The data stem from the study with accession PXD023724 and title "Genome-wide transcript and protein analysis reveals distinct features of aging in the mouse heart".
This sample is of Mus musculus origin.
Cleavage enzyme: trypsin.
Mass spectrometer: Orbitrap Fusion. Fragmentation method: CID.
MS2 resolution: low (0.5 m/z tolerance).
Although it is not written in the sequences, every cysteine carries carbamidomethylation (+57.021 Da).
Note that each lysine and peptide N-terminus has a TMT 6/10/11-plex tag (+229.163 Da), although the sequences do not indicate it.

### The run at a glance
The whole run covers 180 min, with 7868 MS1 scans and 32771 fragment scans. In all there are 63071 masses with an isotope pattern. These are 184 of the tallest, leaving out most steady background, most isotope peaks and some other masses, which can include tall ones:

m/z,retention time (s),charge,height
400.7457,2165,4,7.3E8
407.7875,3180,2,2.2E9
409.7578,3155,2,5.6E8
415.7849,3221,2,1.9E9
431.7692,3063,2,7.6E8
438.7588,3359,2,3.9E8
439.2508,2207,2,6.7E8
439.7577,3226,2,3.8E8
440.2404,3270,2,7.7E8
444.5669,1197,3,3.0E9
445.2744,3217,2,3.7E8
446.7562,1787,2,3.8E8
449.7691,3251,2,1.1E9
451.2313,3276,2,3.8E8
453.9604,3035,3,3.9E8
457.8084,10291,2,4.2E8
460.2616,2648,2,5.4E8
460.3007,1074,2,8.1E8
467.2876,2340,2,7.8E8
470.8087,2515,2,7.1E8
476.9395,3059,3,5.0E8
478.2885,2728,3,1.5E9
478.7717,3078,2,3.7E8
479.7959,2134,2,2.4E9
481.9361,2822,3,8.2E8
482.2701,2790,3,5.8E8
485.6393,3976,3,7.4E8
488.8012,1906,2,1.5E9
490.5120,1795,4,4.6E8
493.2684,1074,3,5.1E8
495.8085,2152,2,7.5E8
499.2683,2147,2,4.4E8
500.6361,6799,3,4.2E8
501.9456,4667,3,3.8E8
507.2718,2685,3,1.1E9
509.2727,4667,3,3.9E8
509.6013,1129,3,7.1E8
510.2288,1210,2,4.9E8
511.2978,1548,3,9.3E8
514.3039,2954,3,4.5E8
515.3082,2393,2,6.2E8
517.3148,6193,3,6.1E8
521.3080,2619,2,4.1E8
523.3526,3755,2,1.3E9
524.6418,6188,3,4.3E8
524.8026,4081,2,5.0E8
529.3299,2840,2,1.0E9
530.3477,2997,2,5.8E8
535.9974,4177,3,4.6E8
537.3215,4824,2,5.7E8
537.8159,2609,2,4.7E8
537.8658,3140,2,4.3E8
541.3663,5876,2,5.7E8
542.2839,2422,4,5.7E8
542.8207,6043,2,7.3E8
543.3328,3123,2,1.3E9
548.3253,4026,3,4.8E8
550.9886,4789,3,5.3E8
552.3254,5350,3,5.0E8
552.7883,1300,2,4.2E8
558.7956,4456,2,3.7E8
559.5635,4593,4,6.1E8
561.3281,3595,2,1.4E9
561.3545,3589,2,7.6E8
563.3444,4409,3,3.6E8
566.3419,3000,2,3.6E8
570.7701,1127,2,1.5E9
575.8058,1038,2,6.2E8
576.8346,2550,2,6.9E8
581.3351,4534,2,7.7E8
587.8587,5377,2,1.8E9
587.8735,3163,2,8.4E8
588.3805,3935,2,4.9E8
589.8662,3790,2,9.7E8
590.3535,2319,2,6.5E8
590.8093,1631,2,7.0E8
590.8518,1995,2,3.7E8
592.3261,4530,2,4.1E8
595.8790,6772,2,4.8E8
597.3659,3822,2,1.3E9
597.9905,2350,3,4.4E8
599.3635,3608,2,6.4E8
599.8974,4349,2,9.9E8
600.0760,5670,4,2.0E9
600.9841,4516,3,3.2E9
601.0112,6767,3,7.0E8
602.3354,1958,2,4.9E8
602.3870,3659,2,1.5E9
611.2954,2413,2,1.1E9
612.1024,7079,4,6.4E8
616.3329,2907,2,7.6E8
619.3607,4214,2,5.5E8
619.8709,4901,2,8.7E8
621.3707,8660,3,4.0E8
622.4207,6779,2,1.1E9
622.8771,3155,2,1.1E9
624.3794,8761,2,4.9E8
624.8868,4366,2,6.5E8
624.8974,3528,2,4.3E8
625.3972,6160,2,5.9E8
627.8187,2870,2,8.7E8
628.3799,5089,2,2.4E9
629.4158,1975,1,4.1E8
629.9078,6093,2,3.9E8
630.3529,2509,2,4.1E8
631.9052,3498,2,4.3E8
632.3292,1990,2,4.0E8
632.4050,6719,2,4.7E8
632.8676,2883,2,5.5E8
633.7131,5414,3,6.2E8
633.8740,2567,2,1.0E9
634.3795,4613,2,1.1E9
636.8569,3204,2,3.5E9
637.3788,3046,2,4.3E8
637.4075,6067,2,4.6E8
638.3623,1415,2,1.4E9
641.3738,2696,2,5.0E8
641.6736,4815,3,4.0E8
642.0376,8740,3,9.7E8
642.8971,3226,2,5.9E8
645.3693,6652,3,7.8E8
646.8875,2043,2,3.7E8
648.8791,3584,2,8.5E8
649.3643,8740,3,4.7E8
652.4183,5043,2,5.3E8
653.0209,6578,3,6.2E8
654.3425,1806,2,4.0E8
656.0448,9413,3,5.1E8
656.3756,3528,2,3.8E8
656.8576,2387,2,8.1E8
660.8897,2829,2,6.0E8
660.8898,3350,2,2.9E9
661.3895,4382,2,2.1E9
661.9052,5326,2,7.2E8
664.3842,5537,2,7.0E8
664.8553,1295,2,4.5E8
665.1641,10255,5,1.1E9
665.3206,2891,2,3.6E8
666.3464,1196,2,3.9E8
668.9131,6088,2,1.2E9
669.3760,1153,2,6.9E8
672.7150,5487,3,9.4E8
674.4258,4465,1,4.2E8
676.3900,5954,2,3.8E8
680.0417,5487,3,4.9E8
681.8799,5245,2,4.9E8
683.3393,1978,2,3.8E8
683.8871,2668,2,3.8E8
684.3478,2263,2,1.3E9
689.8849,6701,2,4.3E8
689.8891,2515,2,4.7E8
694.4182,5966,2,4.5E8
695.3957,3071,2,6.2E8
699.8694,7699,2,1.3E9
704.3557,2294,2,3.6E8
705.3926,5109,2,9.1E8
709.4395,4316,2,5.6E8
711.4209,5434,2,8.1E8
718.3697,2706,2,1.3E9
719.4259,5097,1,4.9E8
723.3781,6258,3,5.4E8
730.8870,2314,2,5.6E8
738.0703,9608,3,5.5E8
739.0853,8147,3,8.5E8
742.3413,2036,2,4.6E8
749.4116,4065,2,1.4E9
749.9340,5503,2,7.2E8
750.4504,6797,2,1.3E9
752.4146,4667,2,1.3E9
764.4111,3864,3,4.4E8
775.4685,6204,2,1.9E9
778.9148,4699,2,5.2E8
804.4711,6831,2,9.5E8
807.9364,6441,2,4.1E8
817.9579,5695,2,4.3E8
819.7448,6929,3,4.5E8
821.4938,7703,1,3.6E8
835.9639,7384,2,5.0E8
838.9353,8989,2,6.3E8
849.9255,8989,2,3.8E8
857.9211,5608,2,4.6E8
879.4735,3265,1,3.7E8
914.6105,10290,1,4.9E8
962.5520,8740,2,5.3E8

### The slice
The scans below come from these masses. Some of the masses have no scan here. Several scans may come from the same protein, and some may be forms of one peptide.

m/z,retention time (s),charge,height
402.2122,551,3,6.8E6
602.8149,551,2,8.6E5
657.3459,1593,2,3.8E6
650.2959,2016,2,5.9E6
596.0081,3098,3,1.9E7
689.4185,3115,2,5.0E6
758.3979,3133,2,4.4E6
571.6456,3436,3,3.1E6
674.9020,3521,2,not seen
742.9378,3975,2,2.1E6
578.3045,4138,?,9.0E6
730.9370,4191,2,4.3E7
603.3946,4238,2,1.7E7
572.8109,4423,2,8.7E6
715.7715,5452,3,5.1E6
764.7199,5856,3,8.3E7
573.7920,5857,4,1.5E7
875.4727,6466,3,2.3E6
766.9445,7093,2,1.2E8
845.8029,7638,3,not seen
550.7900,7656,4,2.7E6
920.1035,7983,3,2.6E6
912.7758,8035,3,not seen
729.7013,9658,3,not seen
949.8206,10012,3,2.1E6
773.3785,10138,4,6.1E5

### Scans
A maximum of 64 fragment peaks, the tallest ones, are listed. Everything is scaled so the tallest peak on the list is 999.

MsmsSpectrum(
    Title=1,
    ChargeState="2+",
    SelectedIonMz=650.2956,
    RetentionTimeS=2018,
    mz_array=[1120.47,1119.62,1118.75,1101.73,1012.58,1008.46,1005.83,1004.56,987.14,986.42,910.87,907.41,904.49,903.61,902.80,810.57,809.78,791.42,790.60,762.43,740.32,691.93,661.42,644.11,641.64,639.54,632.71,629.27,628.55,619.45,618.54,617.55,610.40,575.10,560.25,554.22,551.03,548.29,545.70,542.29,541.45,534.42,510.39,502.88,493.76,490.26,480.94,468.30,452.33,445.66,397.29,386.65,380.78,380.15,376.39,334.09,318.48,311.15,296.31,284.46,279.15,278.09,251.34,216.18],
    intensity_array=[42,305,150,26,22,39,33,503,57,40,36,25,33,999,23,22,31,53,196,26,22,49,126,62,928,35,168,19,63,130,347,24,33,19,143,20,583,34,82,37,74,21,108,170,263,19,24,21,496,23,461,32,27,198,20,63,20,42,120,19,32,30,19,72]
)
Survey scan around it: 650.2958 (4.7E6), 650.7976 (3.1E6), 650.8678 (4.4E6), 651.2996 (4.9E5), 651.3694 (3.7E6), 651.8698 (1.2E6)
Fragment annotation:
296.31 y2 +NY
397.29 y3 +T
510.39 y4 +I
639.54 y5 +E
661.42 b5
790.60 b6 +E
903.61 b7 +I
1004.56 b8 +T
1118.75 b9 +N
279.15 y2-NH3
1101.73 b9-NH3
641.64 parent-H2O++
791.42 b6 isotope
904.49 b7 isotope
Assignment: DDGGSEITNY (99%)

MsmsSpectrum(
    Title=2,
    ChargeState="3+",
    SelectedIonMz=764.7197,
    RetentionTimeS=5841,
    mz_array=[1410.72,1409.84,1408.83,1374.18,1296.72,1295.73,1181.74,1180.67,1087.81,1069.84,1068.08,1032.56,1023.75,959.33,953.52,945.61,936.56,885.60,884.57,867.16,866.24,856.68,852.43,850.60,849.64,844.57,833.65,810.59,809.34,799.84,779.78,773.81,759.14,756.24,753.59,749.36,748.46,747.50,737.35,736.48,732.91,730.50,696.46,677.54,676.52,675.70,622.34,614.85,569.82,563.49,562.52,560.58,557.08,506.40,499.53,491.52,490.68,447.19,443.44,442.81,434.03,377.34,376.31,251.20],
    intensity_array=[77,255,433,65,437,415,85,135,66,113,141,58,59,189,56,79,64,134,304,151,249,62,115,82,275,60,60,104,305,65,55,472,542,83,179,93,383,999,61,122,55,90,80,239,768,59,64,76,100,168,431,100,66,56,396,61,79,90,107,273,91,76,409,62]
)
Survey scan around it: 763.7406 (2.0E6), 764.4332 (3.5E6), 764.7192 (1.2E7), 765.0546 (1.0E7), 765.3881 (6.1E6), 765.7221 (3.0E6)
Fragment annotation:
376.31 y1 +K
562.52 y2 +W
676.52 y3 +N
747.50 y4 +A
884.57 y5 +H
442.81 y5++
499.53 y6++ +I
506.40 b2 +FE
736.48 b4 +TE
849.64 b5 +I
936.56 b6 +S
1180.67 b8 +ED
1295.73 b9 +D
1408.83 b10 +I
773.81 b11++ +H
809.34 b12++ +A
866.24 b13++ +N
959.33 b14++ +W
730.50 y4-NH3
759.14 parent-H2O+++
563.49 y2 isotope
677.54 y3 isotope
737.35 b4 isotope
748.46 y4 isotope
850.60 b5 isotope
885.60 y5 isotope
1181.74 b8 isotope
1409.84 b10 isotope
Assignment: FETEISEDDIHANWK (99%)

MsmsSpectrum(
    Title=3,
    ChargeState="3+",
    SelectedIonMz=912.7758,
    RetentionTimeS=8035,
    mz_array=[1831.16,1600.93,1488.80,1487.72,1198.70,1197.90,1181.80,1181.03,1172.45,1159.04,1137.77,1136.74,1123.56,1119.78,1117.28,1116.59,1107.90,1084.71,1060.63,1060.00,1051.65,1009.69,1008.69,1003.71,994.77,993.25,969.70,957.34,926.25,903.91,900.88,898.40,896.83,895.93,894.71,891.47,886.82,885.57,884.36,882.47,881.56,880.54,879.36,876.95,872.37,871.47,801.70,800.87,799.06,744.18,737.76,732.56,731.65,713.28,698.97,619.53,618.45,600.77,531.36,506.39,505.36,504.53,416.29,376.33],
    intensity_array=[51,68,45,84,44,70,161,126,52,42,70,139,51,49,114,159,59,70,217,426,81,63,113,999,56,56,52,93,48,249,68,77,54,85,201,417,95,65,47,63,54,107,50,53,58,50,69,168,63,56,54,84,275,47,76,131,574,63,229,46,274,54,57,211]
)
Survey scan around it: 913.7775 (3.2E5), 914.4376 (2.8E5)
Fragment annotation:
376.33 y1 +K
505.36 y2 +E
618.45 y3 +L
731.65 y4 +I
894.71 y5 +Y
1008.69 y6 +N
1136.74 y7 +Q
416.29 b1 +W
531.36 b2 +D
1487.72 b11
800.87 b12++ +I
1003.71 b15++ +QNY
1060.00 b16++ +I
1116.59 b17++ +L
1181.03 b18++ +E
1119.78 y7-NH3
1123.56 b8-H2O
506.39 y2 isotope
619.53 y3 isotope
732.56 y4 isotope
1009.69 y6 isotope
1137.77 y7 isotope
1488.80 b11 isotope
Assignment: WDPPEDDGGCEIQNYILEK (99%)

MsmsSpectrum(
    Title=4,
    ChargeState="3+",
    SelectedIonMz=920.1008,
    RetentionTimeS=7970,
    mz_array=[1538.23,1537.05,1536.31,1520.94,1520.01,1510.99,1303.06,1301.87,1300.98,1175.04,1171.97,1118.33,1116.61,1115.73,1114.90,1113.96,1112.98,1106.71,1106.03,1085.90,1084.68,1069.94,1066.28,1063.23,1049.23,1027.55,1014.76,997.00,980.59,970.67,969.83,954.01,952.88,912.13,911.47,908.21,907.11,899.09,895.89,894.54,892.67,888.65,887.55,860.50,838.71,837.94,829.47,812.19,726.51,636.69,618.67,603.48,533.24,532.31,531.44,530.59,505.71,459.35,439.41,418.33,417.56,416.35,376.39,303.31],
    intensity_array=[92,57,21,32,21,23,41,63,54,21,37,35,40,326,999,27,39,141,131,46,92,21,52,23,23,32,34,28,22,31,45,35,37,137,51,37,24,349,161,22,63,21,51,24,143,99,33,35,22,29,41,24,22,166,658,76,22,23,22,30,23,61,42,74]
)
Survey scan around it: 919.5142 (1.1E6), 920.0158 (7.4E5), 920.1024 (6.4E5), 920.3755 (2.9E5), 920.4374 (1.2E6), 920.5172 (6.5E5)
Fragment annotation: no assignments
Assignment: unknown

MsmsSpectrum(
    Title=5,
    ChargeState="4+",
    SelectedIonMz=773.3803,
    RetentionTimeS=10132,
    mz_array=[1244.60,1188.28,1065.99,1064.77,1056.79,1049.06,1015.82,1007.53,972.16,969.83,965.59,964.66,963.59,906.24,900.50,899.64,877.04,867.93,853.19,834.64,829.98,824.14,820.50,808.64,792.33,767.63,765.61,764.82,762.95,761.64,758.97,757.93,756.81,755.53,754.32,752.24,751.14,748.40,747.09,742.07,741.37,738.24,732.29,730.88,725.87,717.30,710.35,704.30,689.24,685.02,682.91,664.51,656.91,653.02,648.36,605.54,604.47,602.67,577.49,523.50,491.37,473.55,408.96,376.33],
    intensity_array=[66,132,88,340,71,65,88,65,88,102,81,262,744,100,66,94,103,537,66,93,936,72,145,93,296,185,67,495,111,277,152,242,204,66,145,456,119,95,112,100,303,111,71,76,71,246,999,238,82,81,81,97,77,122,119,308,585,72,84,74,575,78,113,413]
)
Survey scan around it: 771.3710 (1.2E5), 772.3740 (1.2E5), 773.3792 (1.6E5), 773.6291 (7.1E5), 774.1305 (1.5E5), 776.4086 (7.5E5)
Fragment annotation:
376.33 y1 +K
491.37 y2 +D
604.47 y3 +I
741.37 y11++
1064.77 y17++
648.36 b4
963.59 b6 +WE
1049.06 b17++
605.54 y3 isotope
964.66 b6 isotope
Assignment: AM(+15.99)LSWEPPLEDGGSEITNYIIDK with a potassium ion in place of a proton (+37.956 Da); the site is not settled (40%)

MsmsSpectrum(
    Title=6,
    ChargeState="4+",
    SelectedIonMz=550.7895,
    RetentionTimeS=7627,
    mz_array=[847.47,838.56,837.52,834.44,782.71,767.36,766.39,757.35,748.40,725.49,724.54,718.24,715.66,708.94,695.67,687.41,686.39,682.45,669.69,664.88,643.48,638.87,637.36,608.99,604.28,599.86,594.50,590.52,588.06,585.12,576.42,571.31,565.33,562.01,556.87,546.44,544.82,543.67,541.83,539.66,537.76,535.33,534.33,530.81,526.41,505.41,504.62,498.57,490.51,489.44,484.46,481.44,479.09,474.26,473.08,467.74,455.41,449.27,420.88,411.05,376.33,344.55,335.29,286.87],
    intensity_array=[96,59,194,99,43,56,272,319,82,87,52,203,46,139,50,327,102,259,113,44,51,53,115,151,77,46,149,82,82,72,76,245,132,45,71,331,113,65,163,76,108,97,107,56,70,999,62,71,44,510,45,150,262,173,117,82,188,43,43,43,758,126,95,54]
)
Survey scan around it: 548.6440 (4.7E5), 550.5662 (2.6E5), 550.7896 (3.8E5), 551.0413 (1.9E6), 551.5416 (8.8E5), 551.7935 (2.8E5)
Fragment annotation:
376.33 y1 +K
489.44 y2 +I
590.52 y3 +T
687.41 y4 +P
682.45 y10++
718.24 y11++ +A
782.71 y12++ +E
474.26 b2 +DE
637.36 b3 +Y
766.39 b4 +E
837.52 b5 +A
757.35 b11++
847.47 b13-H2O++
748.40 b4-H2O or b11-H2O++
546.44 parent-H2O++++
490.51 y2 isotope
767.36 b4 isotope
838.56 b5 isotope
Assignment: DEYEAPTIVLDPTIK and a calcium ion in place of two protons (+37.947 Da), position not fixed by the fragments (90%)

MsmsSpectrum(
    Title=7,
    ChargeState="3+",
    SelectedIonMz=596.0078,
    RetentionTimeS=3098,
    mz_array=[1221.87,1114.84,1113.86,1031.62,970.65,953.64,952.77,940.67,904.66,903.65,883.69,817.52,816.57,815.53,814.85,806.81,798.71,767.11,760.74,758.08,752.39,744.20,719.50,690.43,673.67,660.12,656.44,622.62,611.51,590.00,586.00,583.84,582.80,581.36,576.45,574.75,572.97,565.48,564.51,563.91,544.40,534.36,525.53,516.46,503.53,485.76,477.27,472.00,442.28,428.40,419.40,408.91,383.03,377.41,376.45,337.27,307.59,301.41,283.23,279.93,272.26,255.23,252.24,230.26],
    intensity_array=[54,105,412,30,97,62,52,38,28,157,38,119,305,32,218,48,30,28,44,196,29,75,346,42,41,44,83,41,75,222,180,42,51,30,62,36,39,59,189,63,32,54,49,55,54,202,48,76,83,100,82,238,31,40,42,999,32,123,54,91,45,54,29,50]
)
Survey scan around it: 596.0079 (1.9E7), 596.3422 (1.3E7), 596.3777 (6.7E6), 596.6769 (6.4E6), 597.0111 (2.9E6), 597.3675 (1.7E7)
Fragment annotation:
272.26 y2 +PR
283.23 y5++ +PPV
719.50 y7 +PG
816.57 y8 +P
408.91 y8++
903.65 y9 +S
1113.86 y11 +PI
279.93 b3++ +TAR
337.27 b4++ +D
883.69 b6 +PI
442.28 b6++
970.65 b7 +S
485.76 b7++
534.36 b8++ +P
1221.87 b10 +PG
611.51 b10++
660.12 b11++ +P
758.08 b13++ +PV
255.23 y2-NH3
656.44 b4-NH3
953.64 b7-NH3
590.00 parent-H2O+++
817.52 y8 isotope
904.66 y9 isotope
1114.84 y11 isotope
Assignment: TARDPISPPGPPVPR (99%)

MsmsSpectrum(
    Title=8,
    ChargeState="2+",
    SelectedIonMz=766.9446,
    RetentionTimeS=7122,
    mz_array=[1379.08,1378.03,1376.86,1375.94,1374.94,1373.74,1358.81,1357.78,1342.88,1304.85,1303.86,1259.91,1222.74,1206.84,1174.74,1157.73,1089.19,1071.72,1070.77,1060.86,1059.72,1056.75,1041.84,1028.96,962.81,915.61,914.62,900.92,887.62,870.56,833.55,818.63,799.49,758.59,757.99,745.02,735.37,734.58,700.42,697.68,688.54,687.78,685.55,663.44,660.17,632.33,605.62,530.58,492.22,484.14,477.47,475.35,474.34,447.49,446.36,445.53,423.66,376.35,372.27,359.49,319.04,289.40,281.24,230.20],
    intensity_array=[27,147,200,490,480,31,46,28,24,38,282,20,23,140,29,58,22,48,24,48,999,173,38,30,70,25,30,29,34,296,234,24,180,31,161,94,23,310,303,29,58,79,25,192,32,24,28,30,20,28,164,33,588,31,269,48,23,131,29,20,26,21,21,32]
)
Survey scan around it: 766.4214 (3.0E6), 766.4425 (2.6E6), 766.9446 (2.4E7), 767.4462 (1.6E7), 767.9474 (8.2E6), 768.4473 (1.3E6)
Fragment annotation:
376.35 y1 +K
477.47 y2 +T
663.44 y3 +W
734.58 y4 +A
833.55 y5 +V
962.81 y6 +E
1059.72 y7 +P
530.58 y7++
1206.84 y8 +F
474.34 b2 +PF
700.42 b4 +PE
799.49 b5 +V
870.56 b6 +A
1056.75 b7 +W
1157.73 b8 +T
446.36 a2
757.99 parent-H2O++
475.35 b2 isotope
1060.86 y7 isotope
Assignment: PFPEVAWTK (99%)

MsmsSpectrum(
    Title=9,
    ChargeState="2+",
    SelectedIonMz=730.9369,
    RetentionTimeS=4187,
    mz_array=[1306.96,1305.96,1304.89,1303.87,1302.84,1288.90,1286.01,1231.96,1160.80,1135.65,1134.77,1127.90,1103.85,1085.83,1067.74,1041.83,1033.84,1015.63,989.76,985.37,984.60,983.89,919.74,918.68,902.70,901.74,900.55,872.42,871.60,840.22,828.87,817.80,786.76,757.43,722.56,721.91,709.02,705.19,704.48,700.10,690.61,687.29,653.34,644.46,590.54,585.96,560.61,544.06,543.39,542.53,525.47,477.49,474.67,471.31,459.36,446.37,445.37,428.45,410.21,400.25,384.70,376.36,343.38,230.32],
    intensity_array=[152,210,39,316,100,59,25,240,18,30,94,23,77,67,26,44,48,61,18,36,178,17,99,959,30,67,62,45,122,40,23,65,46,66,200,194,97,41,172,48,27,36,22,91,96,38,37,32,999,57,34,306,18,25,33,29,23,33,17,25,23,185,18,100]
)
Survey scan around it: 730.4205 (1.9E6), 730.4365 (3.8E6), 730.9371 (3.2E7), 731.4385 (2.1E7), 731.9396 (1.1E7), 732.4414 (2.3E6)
Fragment annotation:
376.36 y1 +K
477.49 y2 +T
590.54 y3 +I
704.48 y4 +N
918.68 y6 +TL
1033.84 y7 +D
1134.77 y8 +T
428.45 b2 +PT
543.39 b3 +D
644.46 b4 +T
757.43 b5 +L
871.60 b6 +N
984.60 b7 +I
1085.83 b8 +T
459.36 y2-H2O
901.74 y6-NH3
1015.63 y7-H2O
525.47 b3-H2O
1067.74 b8-H2O
721.91 parent-H2O++
872.42 b6 isotope
902.70 y6-NH3 isotope
919.74 y6 isotope
1135.65 y8 isotope
Assignment: PTDTLNITK (99%)

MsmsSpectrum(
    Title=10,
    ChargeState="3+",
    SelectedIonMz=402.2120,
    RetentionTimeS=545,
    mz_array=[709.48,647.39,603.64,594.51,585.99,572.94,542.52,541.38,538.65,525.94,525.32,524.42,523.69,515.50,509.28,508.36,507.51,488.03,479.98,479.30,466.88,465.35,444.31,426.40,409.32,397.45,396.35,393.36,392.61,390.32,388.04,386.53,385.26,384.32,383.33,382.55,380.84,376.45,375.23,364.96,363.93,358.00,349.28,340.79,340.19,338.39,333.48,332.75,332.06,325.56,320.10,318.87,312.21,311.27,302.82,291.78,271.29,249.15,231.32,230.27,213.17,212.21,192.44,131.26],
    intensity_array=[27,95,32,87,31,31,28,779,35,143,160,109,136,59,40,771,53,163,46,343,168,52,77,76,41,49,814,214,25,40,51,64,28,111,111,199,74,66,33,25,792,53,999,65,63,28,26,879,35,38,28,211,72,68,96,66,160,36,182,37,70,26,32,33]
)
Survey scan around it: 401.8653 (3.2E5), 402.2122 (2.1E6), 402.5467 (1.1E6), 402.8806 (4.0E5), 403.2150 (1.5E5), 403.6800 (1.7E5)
Fragment annotation:
231.32 y2 +PD
444.31 y4 +GR
541.38 y5 +P
271.29 y5++
349.28 y6++ +R
393.36 b1 +Y
508.36 b2 +D
332.75 b3++ +R
488.03 b6++ +PGR
213.17 y2-H2O
647.39 b3-NH3
396.35 parent-H2O+++
509.28 b2 isotope
542.52 y5 isotope
Assignment: YDRPGRPD (99%)

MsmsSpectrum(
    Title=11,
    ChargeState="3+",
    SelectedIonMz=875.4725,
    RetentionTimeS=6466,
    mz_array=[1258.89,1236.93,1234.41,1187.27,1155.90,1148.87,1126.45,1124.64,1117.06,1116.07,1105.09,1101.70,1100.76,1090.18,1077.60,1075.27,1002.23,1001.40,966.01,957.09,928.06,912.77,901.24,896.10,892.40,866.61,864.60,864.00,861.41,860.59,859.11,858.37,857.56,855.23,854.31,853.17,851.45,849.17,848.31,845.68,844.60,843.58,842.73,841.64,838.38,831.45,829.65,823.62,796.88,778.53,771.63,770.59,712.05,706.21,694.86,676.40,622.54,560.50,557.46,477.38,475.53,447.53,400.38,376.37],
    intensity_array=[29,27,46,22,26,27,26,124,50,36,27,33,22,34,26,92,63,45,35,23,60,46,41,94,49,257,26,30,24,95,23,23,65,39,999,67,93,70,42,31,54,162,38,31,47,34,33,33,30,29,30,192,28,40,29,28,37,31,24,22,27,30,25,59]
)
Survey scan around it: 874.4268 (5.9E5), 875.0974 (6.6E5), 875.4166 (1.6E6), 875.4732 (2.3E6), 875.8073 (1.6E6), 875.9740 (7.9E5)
Fragment annotation:
376.37 y1 +K
447.53 y2 +A
560.50 y3 +I
770.59 y5 +PI
841.64 y6 +A
912.77 y7 +A
1236.93 y10 +PVQ
712.05 y12++ +GE
1002.23 y17++
1077.60 y18++ +E(+21.98)
1148.87 y20++ +AA
400.38 b2 +VA
622.54 b4 +AE(+21.98)
866.61 b6-NH3
771.63 y5 isotope
Assignment: VAAENM(+15.99)YGVGEPVQAAPIIAK and a sodium ion in place of a proton (+21.982 Da), position not fixed by the fragments (90%)

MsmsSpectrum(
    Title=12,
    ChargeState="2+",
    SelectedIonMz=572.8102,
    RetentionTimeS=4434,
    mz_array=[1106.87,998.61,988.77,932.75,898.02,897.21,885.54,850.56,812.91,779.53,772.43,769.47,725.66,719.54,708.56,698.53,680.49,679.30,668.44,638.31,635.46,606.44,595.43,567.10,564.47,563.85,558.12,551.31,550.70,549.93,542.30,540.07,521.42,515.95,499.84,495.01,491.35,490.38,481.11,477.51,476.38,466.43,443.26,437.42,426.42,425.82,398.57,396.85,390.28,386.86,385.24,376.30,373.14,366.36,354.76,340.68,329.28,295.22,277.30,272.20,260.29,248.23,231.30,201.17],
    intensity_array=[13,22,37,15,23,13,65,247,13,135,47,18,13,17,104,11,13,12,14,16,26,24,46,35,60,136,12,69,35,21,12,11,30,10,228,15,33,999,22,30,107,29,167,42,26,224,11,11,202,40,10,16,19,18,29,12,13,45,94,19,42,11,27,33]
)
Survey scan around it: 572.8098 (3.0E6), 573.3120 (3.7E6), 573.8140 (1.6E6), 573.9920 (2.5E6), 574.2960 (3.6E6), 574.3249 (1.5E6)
Fragment annotation:
295.22 y2 +EF
437.42 y4 +AA
466.43 b2 +VH
595.43 b3 +E
708.56 b4 +L
354.76 b4++
779.53 b5 +A
390.28 b5++
850.56 b6 +A
425.82 b6++
490.38 b7++ +E
277.30 y2-H2O
563.85 parent-H2O++
Assignment: VHELAAEF (99%)

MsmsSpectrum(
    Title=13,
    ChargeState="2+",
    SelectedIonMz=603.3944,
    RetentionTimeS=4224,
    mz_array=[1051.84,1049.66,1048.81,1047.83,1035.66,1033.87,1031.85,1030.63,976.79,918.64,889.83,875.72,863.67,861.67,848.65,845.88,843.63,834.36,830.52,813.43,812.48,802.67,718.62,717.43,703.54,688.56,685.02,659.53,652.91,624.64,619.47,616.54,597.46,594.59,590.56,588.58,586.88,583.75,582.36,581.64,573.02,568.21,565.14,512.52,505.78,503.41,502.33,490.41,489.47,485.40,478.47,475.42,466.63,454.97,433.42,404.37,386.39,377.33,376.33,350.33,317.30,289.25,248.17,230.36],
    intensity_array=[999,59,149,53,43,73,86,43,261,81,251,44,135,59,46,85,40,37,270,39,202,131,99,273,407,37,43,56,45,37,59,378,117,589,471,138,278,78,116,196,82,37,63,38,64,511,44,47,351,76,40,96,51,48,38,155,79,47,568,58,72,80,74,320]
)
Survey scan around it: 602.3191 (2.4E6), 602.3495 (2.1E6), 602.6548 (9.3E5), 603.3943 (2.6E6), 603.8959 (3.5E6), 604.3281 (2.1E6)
Fragment annotation:
489.47 y2 +IK
590.56 y3 +T
703.54 y4 +L
802.67 y5 +V
889.83 y6 +S
317.30 b1 +S
404.37 b2 +S
503.41 b3 +V
616.54 b4 +L
717.43 b5 +T
830.52 b6 +I
386.39 b2-H2O
485.40 b3-H2O
289.25 a1
475.42 a3
376.33 y1 or a2
594.59 parent-H2O++
490.41 y2 isotope
718.62 b5 isotope
Assignment: SSVLTIK (99%)

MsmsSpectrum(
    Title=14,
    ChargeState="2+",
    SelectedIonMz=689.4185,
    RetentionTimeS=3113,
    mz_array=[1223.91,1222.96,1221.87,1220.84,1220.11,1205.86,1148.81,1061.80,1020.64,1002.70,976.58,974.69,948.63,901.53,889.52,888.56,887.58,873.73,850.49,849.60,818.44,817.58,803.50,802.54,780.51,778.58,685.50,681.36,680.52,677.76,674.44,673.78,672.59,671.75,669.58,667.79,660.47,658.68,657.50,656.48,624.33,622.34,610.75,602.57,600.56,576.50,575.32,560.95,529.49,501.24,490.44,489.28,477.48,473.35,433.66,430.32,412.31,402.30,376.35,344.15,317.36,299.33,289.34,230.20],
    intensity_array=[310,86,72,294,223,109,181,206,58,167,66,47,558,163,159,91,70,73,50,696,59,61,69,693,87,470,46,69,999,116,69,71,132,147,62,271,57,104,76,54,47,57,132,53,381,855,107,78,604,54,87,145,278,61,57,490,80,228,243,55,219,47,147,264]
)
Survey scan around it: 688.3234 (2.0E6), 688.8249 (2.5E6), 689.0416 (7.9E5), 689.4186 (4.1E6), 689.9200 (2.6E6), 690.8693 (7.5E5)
Fragment annotation:
376.35 y1 +K
477.48 y2 +T
576.50 y3 +V
778.58 y5 +SD
849.60 y6 +A
948.63 y7 +V
1061.80 y8 +I
317.36 b1 +S
430.32 b2 +I
529.49 b3 +V
600.56 b4 +A
802.54 b6 +SD
901.53 b7 +V
1002.70 b8 +T
674.44 y4-NH3
412.31 b2-H2O
669.58 b5-H2O
289.34 a1
402.30 a2
873.73 a7
974.69 a8
680.52 parent-H2O++
803.50 b6 isotope
850.49 y6 isotope
Assignment: SIVASDVTK (99%)

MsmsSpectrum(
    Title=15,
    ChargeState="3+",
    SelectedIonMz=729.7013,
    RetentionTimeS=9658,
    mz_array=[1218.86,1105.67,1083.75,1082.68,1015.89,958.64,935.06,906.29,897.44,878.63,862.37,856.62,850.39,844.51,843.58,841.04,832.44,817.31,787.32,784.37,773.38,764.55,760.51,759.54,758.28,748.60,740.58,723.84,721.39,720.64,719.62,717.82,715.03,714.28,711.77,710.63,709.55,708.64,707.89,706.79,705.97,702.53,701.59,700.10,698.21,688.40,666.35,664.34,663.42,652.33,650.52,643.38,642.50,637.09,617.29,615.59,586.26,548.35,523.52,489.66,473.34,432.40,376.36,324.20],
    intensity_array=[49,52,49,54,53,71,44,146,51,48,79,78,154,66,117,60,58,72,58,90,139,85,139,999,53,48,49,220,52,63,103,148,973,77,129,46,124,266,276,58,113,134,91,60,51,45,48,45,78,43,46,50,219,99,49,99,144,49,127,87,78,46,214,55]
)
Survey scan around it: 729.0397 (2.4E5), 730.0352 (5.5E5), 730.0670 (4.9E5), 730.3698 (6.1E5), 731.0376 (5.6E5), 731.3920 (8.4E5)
Fragment annotation:
432.40 y3 +LHY
642.50 y5 +PI
843.58 y8 +GGS
958.64 y9 +D
1105.67 y10 +F
666.35 y12++ +PE
715.03 y13++ +P
759.54 b4
856.62 b5 +P
1082.68 b7 +PE
615.59 b8++ +F
701.59 b10++ +DG
773.38 b12++ +GS
878.63 b14++ +PI
935.06 b15++ +L
705.97 y13-H2O++
764.55 b12-H2O++
723.84 parent-H2O+++
643.38 y5 isotope
760.51 b4 isotope
844.51 y8 isotope
Assignment: LTWEPPEFDGGSPILHY (99%)

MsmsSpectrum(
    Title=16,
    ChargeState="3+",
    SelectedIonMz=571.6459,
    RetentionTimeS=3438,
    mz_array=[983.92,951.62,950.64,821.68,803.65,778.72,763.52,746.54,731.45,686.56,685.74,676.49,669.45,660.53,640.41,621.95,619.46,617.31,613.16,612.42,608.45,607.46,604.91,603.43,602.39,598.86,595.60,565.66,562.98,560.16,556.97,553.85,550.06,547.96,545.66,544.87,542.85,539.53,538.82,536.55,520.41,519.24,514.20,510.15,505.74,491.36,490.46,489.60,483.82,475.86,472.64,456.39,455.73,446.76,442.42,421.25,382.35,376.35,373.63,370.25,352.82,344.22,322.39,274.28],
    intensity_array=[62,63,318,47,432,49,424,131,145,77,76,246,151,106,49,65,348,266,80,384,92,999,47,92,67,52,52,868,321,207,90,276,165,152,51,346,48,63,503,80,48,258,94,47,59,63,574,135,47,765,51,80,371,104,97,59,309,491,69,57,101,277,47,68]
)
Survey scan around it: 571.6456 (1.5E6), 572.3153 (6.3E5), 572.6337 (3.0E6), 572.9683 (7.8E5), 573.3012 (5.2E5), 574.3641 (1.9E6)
Fragment annotation:
376.35 y1 +K
490.46 y2 +N
619.46 y3 +E
676.49 y4 +G
763.52 y5 +S
382.35 y5++
455.73 y6++ +M(+15.99)
553.85 y8++ +PV
607.46 b3 +TYI
352.82 b4++ +P
803.65 b5 +V
950.64 b6 +M(+15.99)
475.86 b6++
519.24 b7++ +S
547.96 b8++ +G
612.42 b9++ +E
669.45 b10++ +N
602.39 y3-NH3
686.56 b4-H2O
538.82 b8-H2O++
603.43 b9-H2O++
660.53 b10-H2O++
565.66 parent-H2O+++
491.36 y2 isotope
608.45 b3 isotope
951.62 b6 isotope
Assignment: TYIPVM(+15.99)SGENK (99%)

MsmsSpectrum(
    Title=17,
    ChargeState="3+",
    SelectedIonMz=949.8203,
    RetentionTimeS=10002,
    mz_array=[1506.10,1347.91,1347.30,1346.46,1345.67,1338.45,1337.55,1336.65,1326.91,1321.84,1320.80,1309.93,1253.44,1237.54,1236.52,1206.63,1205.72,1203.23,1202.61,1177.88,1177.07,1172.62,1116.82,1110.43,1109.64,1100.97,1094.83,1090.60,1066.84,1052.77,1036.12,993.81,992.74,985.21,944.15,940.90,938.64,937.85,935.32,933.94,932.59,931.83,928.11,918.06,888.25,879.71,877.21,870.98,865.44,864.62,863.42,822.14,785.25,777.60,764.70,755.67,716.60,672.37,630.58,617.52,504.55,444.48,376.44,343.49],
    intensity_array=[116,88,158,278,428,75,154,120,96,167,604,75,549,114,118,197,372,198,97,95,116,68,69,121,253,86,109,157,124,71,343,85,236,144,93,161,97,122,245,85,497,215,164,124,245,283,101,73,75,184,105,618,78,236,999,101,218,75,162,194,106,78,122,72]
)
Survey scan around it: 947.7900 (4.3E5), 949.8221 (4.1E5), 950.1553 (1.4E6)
Fragment annotation: no assignments
Assignment: no peptide assigned

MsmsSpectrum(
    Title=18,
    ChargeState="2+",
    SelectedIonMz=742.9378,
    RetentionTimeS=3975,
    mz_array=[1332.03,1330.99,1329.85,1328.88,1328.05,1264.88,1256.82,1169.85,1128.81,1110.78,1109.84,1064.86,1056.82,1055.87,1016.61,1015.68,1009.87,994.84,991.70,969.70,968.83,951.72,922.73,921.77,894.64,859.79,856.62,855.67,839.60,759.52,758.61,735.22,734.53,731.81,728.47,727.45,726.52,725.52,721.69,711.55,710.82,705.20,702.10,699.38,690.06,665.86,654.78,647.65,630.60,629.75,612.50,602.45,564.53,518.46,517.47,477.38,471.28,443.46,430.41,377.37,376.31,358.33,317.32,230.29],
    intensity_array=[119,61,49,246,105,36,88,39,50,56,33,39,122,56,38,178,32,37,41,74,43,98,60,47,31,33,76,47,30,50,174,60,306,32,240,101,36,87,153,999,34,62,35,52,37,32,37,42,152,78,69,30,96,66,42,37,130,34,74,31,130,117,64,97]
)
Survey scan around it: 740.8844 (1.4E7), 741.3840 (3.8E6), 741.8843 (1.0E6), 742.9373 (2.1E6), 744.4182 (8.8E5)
Fragment annotation:
376.31 y1 +K
477.38 y2 +T
564.53 y3 +S
727.45 y4 +Y
855.67 y5 +Q
968.83 y6 +L
1055.87 y7 +S
317.32 b1 +S
430.41 b2 +L
517.47 b3 +S
630.60 b4 +L
758.61 b5 +Q
921.77 b6 +Y
1109.84 b8 +ST
358.33 y1-H2O
951.72 y6-NH3
612.50 b4-H2O
991.70 b7-NH3
377.37 y1 isotope
759.52 b5 isotope
Assignment: SLSLQYSTK (99%)

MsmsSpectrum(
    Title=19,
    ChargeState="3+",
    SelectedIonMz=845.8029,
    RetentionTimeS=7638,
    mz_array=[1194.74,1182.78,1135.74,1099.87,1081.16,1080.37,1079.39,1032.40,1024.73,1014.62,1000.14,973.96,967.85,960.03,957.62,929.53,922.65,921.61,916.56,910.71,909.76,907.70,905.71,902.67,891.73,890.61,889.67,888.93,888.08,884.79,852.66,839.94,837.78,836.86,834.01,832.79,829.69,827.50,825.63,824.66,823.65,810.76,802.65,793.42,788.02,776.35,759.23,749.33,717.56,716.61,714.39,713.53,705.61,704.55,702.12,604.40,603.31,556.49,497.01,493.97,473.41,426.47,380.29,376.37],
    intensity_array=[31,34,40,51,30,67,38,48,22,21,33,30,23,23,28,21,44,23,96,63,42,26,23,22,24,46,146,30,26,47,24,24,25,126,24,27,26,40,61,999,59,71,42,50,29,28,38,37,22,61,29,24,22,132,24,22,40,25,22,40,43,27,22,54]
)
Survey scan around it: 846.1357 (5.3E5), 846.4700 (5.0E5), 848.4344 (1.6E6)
Fragment annotation:
376.37 y1 +K
473.41 y2 +P
905.71 y5 +EM(+15.99)R
916.56 y15++
426.47 b2 +PV
704.55 b4 +YD
889.67 b7 +GGA
1099.87 b9 +PI
705.61 b4 isotope
890.61 b7 isotope
Assignment: PVYDGGAPIIGYVVEM(+15.99)RPK (98%)

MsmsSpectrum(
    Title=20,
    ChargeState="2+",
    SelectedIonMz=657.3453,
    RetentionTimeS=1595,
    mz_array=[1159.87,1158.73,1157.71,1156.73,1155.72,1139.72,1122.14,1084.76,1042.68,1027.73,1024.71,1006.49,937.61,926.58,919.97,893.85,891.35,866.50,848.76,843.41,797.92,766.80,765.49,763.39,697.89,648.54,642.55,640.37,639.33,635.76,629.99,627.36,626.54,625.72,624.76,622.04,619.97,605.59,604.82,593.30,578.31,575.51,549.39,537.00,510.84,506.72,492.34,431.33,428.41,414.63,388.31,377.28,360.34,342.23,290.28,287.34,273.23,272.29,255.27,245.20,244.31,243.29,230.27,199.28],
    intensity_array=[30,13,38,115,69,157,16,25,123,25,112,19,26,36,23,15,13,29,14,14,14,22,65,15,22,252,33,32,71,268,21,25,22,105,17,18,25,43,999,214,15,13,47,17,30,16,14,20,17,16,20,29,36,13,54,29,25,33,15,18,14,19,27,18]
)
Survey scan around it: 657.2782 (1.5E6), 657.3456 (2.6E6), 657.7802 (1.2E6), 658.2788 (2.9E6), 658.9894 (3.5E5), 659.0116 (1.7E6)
Fragment annotation:
290.28 y2 +N(+0.98)R
377.28 y3 +S
549.39 y5 +TA
926.58 y8 +YTI
1027.73 y9 +T
287.34 b1 +G
388.31 b2 +T
765.49 b5 +YTI
866.50 b6 +T
937.61 b7 +A
1024.71 b8 +S
1139.72 b9 +N(+0.98)
272.29 y2-H2O
431.33 y4-NH3
648.54 parent-H2O++
Assignment: GTYTITASN(+0.98)R (99%)

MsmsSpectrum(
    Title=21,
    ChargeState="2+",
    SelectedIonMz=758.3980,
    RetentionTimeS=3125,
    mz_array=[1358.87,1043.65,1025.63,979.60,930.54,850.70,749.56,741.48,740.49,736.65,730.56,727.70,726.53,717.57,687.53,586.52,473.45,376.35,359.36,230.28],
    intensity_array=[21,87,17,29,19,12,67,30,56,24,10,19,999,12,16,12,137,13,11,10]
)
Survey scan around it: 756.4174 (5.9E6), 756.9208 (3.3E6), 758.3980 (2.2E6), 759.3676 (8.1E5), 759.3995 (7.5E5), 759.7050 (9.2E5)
Fragment annotation:
376.35 y1 +K
473.45 y2 +P
586.52 y3 +I
687.53 y4 +T
930.54 b5
1043.65 b6 +I
979.60 y6-H2O
1025.63 b6-H2O
749.56 parent-H2O++
Assignment: ECM(+15.99)YTIPK (99%)

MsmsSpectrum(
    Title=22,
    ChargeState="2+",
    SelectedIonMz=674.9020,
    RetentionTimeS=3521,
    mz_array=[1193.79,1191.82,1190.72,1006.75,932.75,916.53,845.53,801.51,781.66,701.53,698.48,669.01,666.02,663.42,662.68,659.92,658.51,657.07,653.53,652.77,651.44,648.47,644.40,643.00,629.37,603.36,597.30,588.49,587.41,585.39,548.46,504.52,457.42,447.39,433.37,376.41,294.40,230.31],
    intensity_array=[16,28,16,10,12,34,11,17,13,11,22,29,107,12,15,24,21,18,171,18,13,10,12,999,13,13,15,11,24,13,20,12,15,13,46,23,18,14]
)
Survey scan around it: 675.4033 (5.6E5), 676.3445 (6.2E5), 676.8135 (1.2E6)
Fragment annotation:
376.41 y1 +K
433.37 y2 +G
585.39 b4
698.48 b5 +I
845.53 b6 +M(+15.99)
916.53 b7 +A
666.02 parent-H2O++
Assignment: GGIQIM(+15.99)AGK (90%)

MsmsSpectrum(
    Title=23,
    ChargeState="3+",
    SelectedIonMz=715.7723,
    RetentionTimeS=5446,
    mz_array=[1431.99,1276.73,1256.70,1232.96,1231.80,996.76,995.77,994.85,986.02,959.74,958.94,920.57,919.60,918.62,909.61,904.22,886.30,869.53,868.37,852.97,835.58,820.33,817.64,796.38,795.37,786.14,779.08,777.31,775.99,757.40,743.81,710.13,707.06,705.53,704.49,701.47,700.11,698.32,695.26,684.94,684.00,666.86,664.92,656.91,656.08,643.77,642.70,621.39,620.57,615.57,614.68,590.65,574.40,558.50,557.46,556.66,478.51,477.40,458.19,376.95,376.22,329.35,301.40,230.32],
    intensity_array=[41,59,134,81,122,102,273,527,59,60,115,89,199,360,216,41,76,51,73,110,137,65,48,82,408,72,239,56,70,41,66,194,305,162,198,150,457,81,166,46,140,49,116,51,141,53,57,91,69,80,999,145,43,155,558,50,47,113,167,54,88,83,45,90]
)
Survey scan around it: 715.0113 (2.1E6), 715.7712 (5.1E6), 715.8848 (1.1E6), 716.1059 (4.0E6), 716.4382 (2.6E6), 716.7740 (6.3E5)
Against scan 9, the neutral mass is about 684.44 Da heavier. Shared peaks include scan 9's y1, y2, y3, y4 and y6.
Fragment annotation:
376.22 y1 +K
477.40 y2 +T
590.65 y3 +I
704.49 y4 +N
817.64 y5 +L
918.62 y6 +T
1231.80 y9 +PTD
795.37 y10++ +K
852.97 y11++ +D
329.35 b1 +V
557.46 b3 +ID
458.19 b4++ +K
614.68 b7++ +PTD
664.92 b8++ +T
786.14 y10-H2O++
656.08 b8-H2O++
301.40 a1
710.13 parent-H2O+++
478.51 y2 isotope
558.50 b3 isotope
919.60 y6 isotope
1232.96 y9 isotope
Assignment: VIDKPTDTLNITK (99%)

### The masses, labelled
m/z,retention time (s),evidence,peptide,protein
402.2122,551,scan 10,YDRPGRPD,Ttn
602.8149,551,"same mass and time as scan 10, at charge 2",YDRPGRPD,Ttn
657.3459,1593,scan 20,GTYTITASN(+0.98)R,Ttn
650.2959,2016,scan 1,DDGGSEITNY,Ttn
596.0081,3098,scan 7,TARDPISPPGPPVPR,Ttn
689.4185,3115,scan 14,SIVASDVTK,Ttn
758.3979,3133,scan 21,ECM(+15.99)YTIPK,Ttn
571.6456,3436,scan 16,TYIPVM(+15.99)SGENK,Ttn
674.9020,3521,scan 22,GGIQIM(+15.99)AGK,Ttn
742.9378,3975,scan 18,SLSLQYSTK,Ttn
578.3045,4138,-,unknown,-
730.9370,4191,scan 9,PTDTLNITK,Ttn
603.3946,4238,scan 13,SSVLTIK,Ttn
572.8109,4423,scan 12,VHELAAEF,Ttn
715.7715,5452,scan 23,VIDKPTDTLNITK,Ttn
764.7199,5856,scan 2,FETEISEDDIHANWK,Ttn
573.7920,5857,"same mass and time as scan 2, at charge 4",FETEISEDDIHANWK,Ttn
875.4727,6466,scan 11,VAAENM(+15.99)YGVGEPVQAAPIIAK with a sodium ion in place of a proton (+21.982 Da) (unlocalised),Ttn
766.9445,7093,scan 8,PFPEVAWTK,Ttn
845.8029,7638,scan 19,PVYDGGAPIIGYVVEM(+15.99)RPK,Ttn
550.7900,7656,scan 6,DEYEAPTIVLDPTIK with a calcium ion in place of two protons (+37.947 Da) (unlocalised),Ttn
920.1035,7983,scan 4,unknown,-
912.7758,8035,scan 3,WDPPEDDGGCEIQNYILEK,Ttn
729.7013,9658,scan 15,LTWEPPEFDGGSPILHY,Ttn
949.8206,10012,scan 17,unknown,-
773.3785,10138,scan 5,AM(+15.99)LSWEPPLEDGGSEITNYIIDK with a potassium ion in place of a proton (+37.956 Da); the site is not settled (only a guess),"Ttn, if the peptide is right"

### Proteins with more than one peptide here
- Scans 1, 2, 3, 6, 7, 8, 9, 10, 11, 12, 13, 14, 15, 16, 18, 19, 20, 21, 22 and 23: 20 peptides of Titin (Ttn, A2ASS6). These scans cover residues 13915-13929, 14336-14343, 15646-15666, 16287-16303, 16314-16324, 16784-16798, 16901-16909, 17227-17239, 17262-17271, 18062-18069, 18727-18736, 19354-19360, 19838-19846, 20018-20026, 20106-20124, 20182-20189, 20309-20327, 21724-21732 and 22160-22174 of its 35213 residues. Scan 5 may belong here too.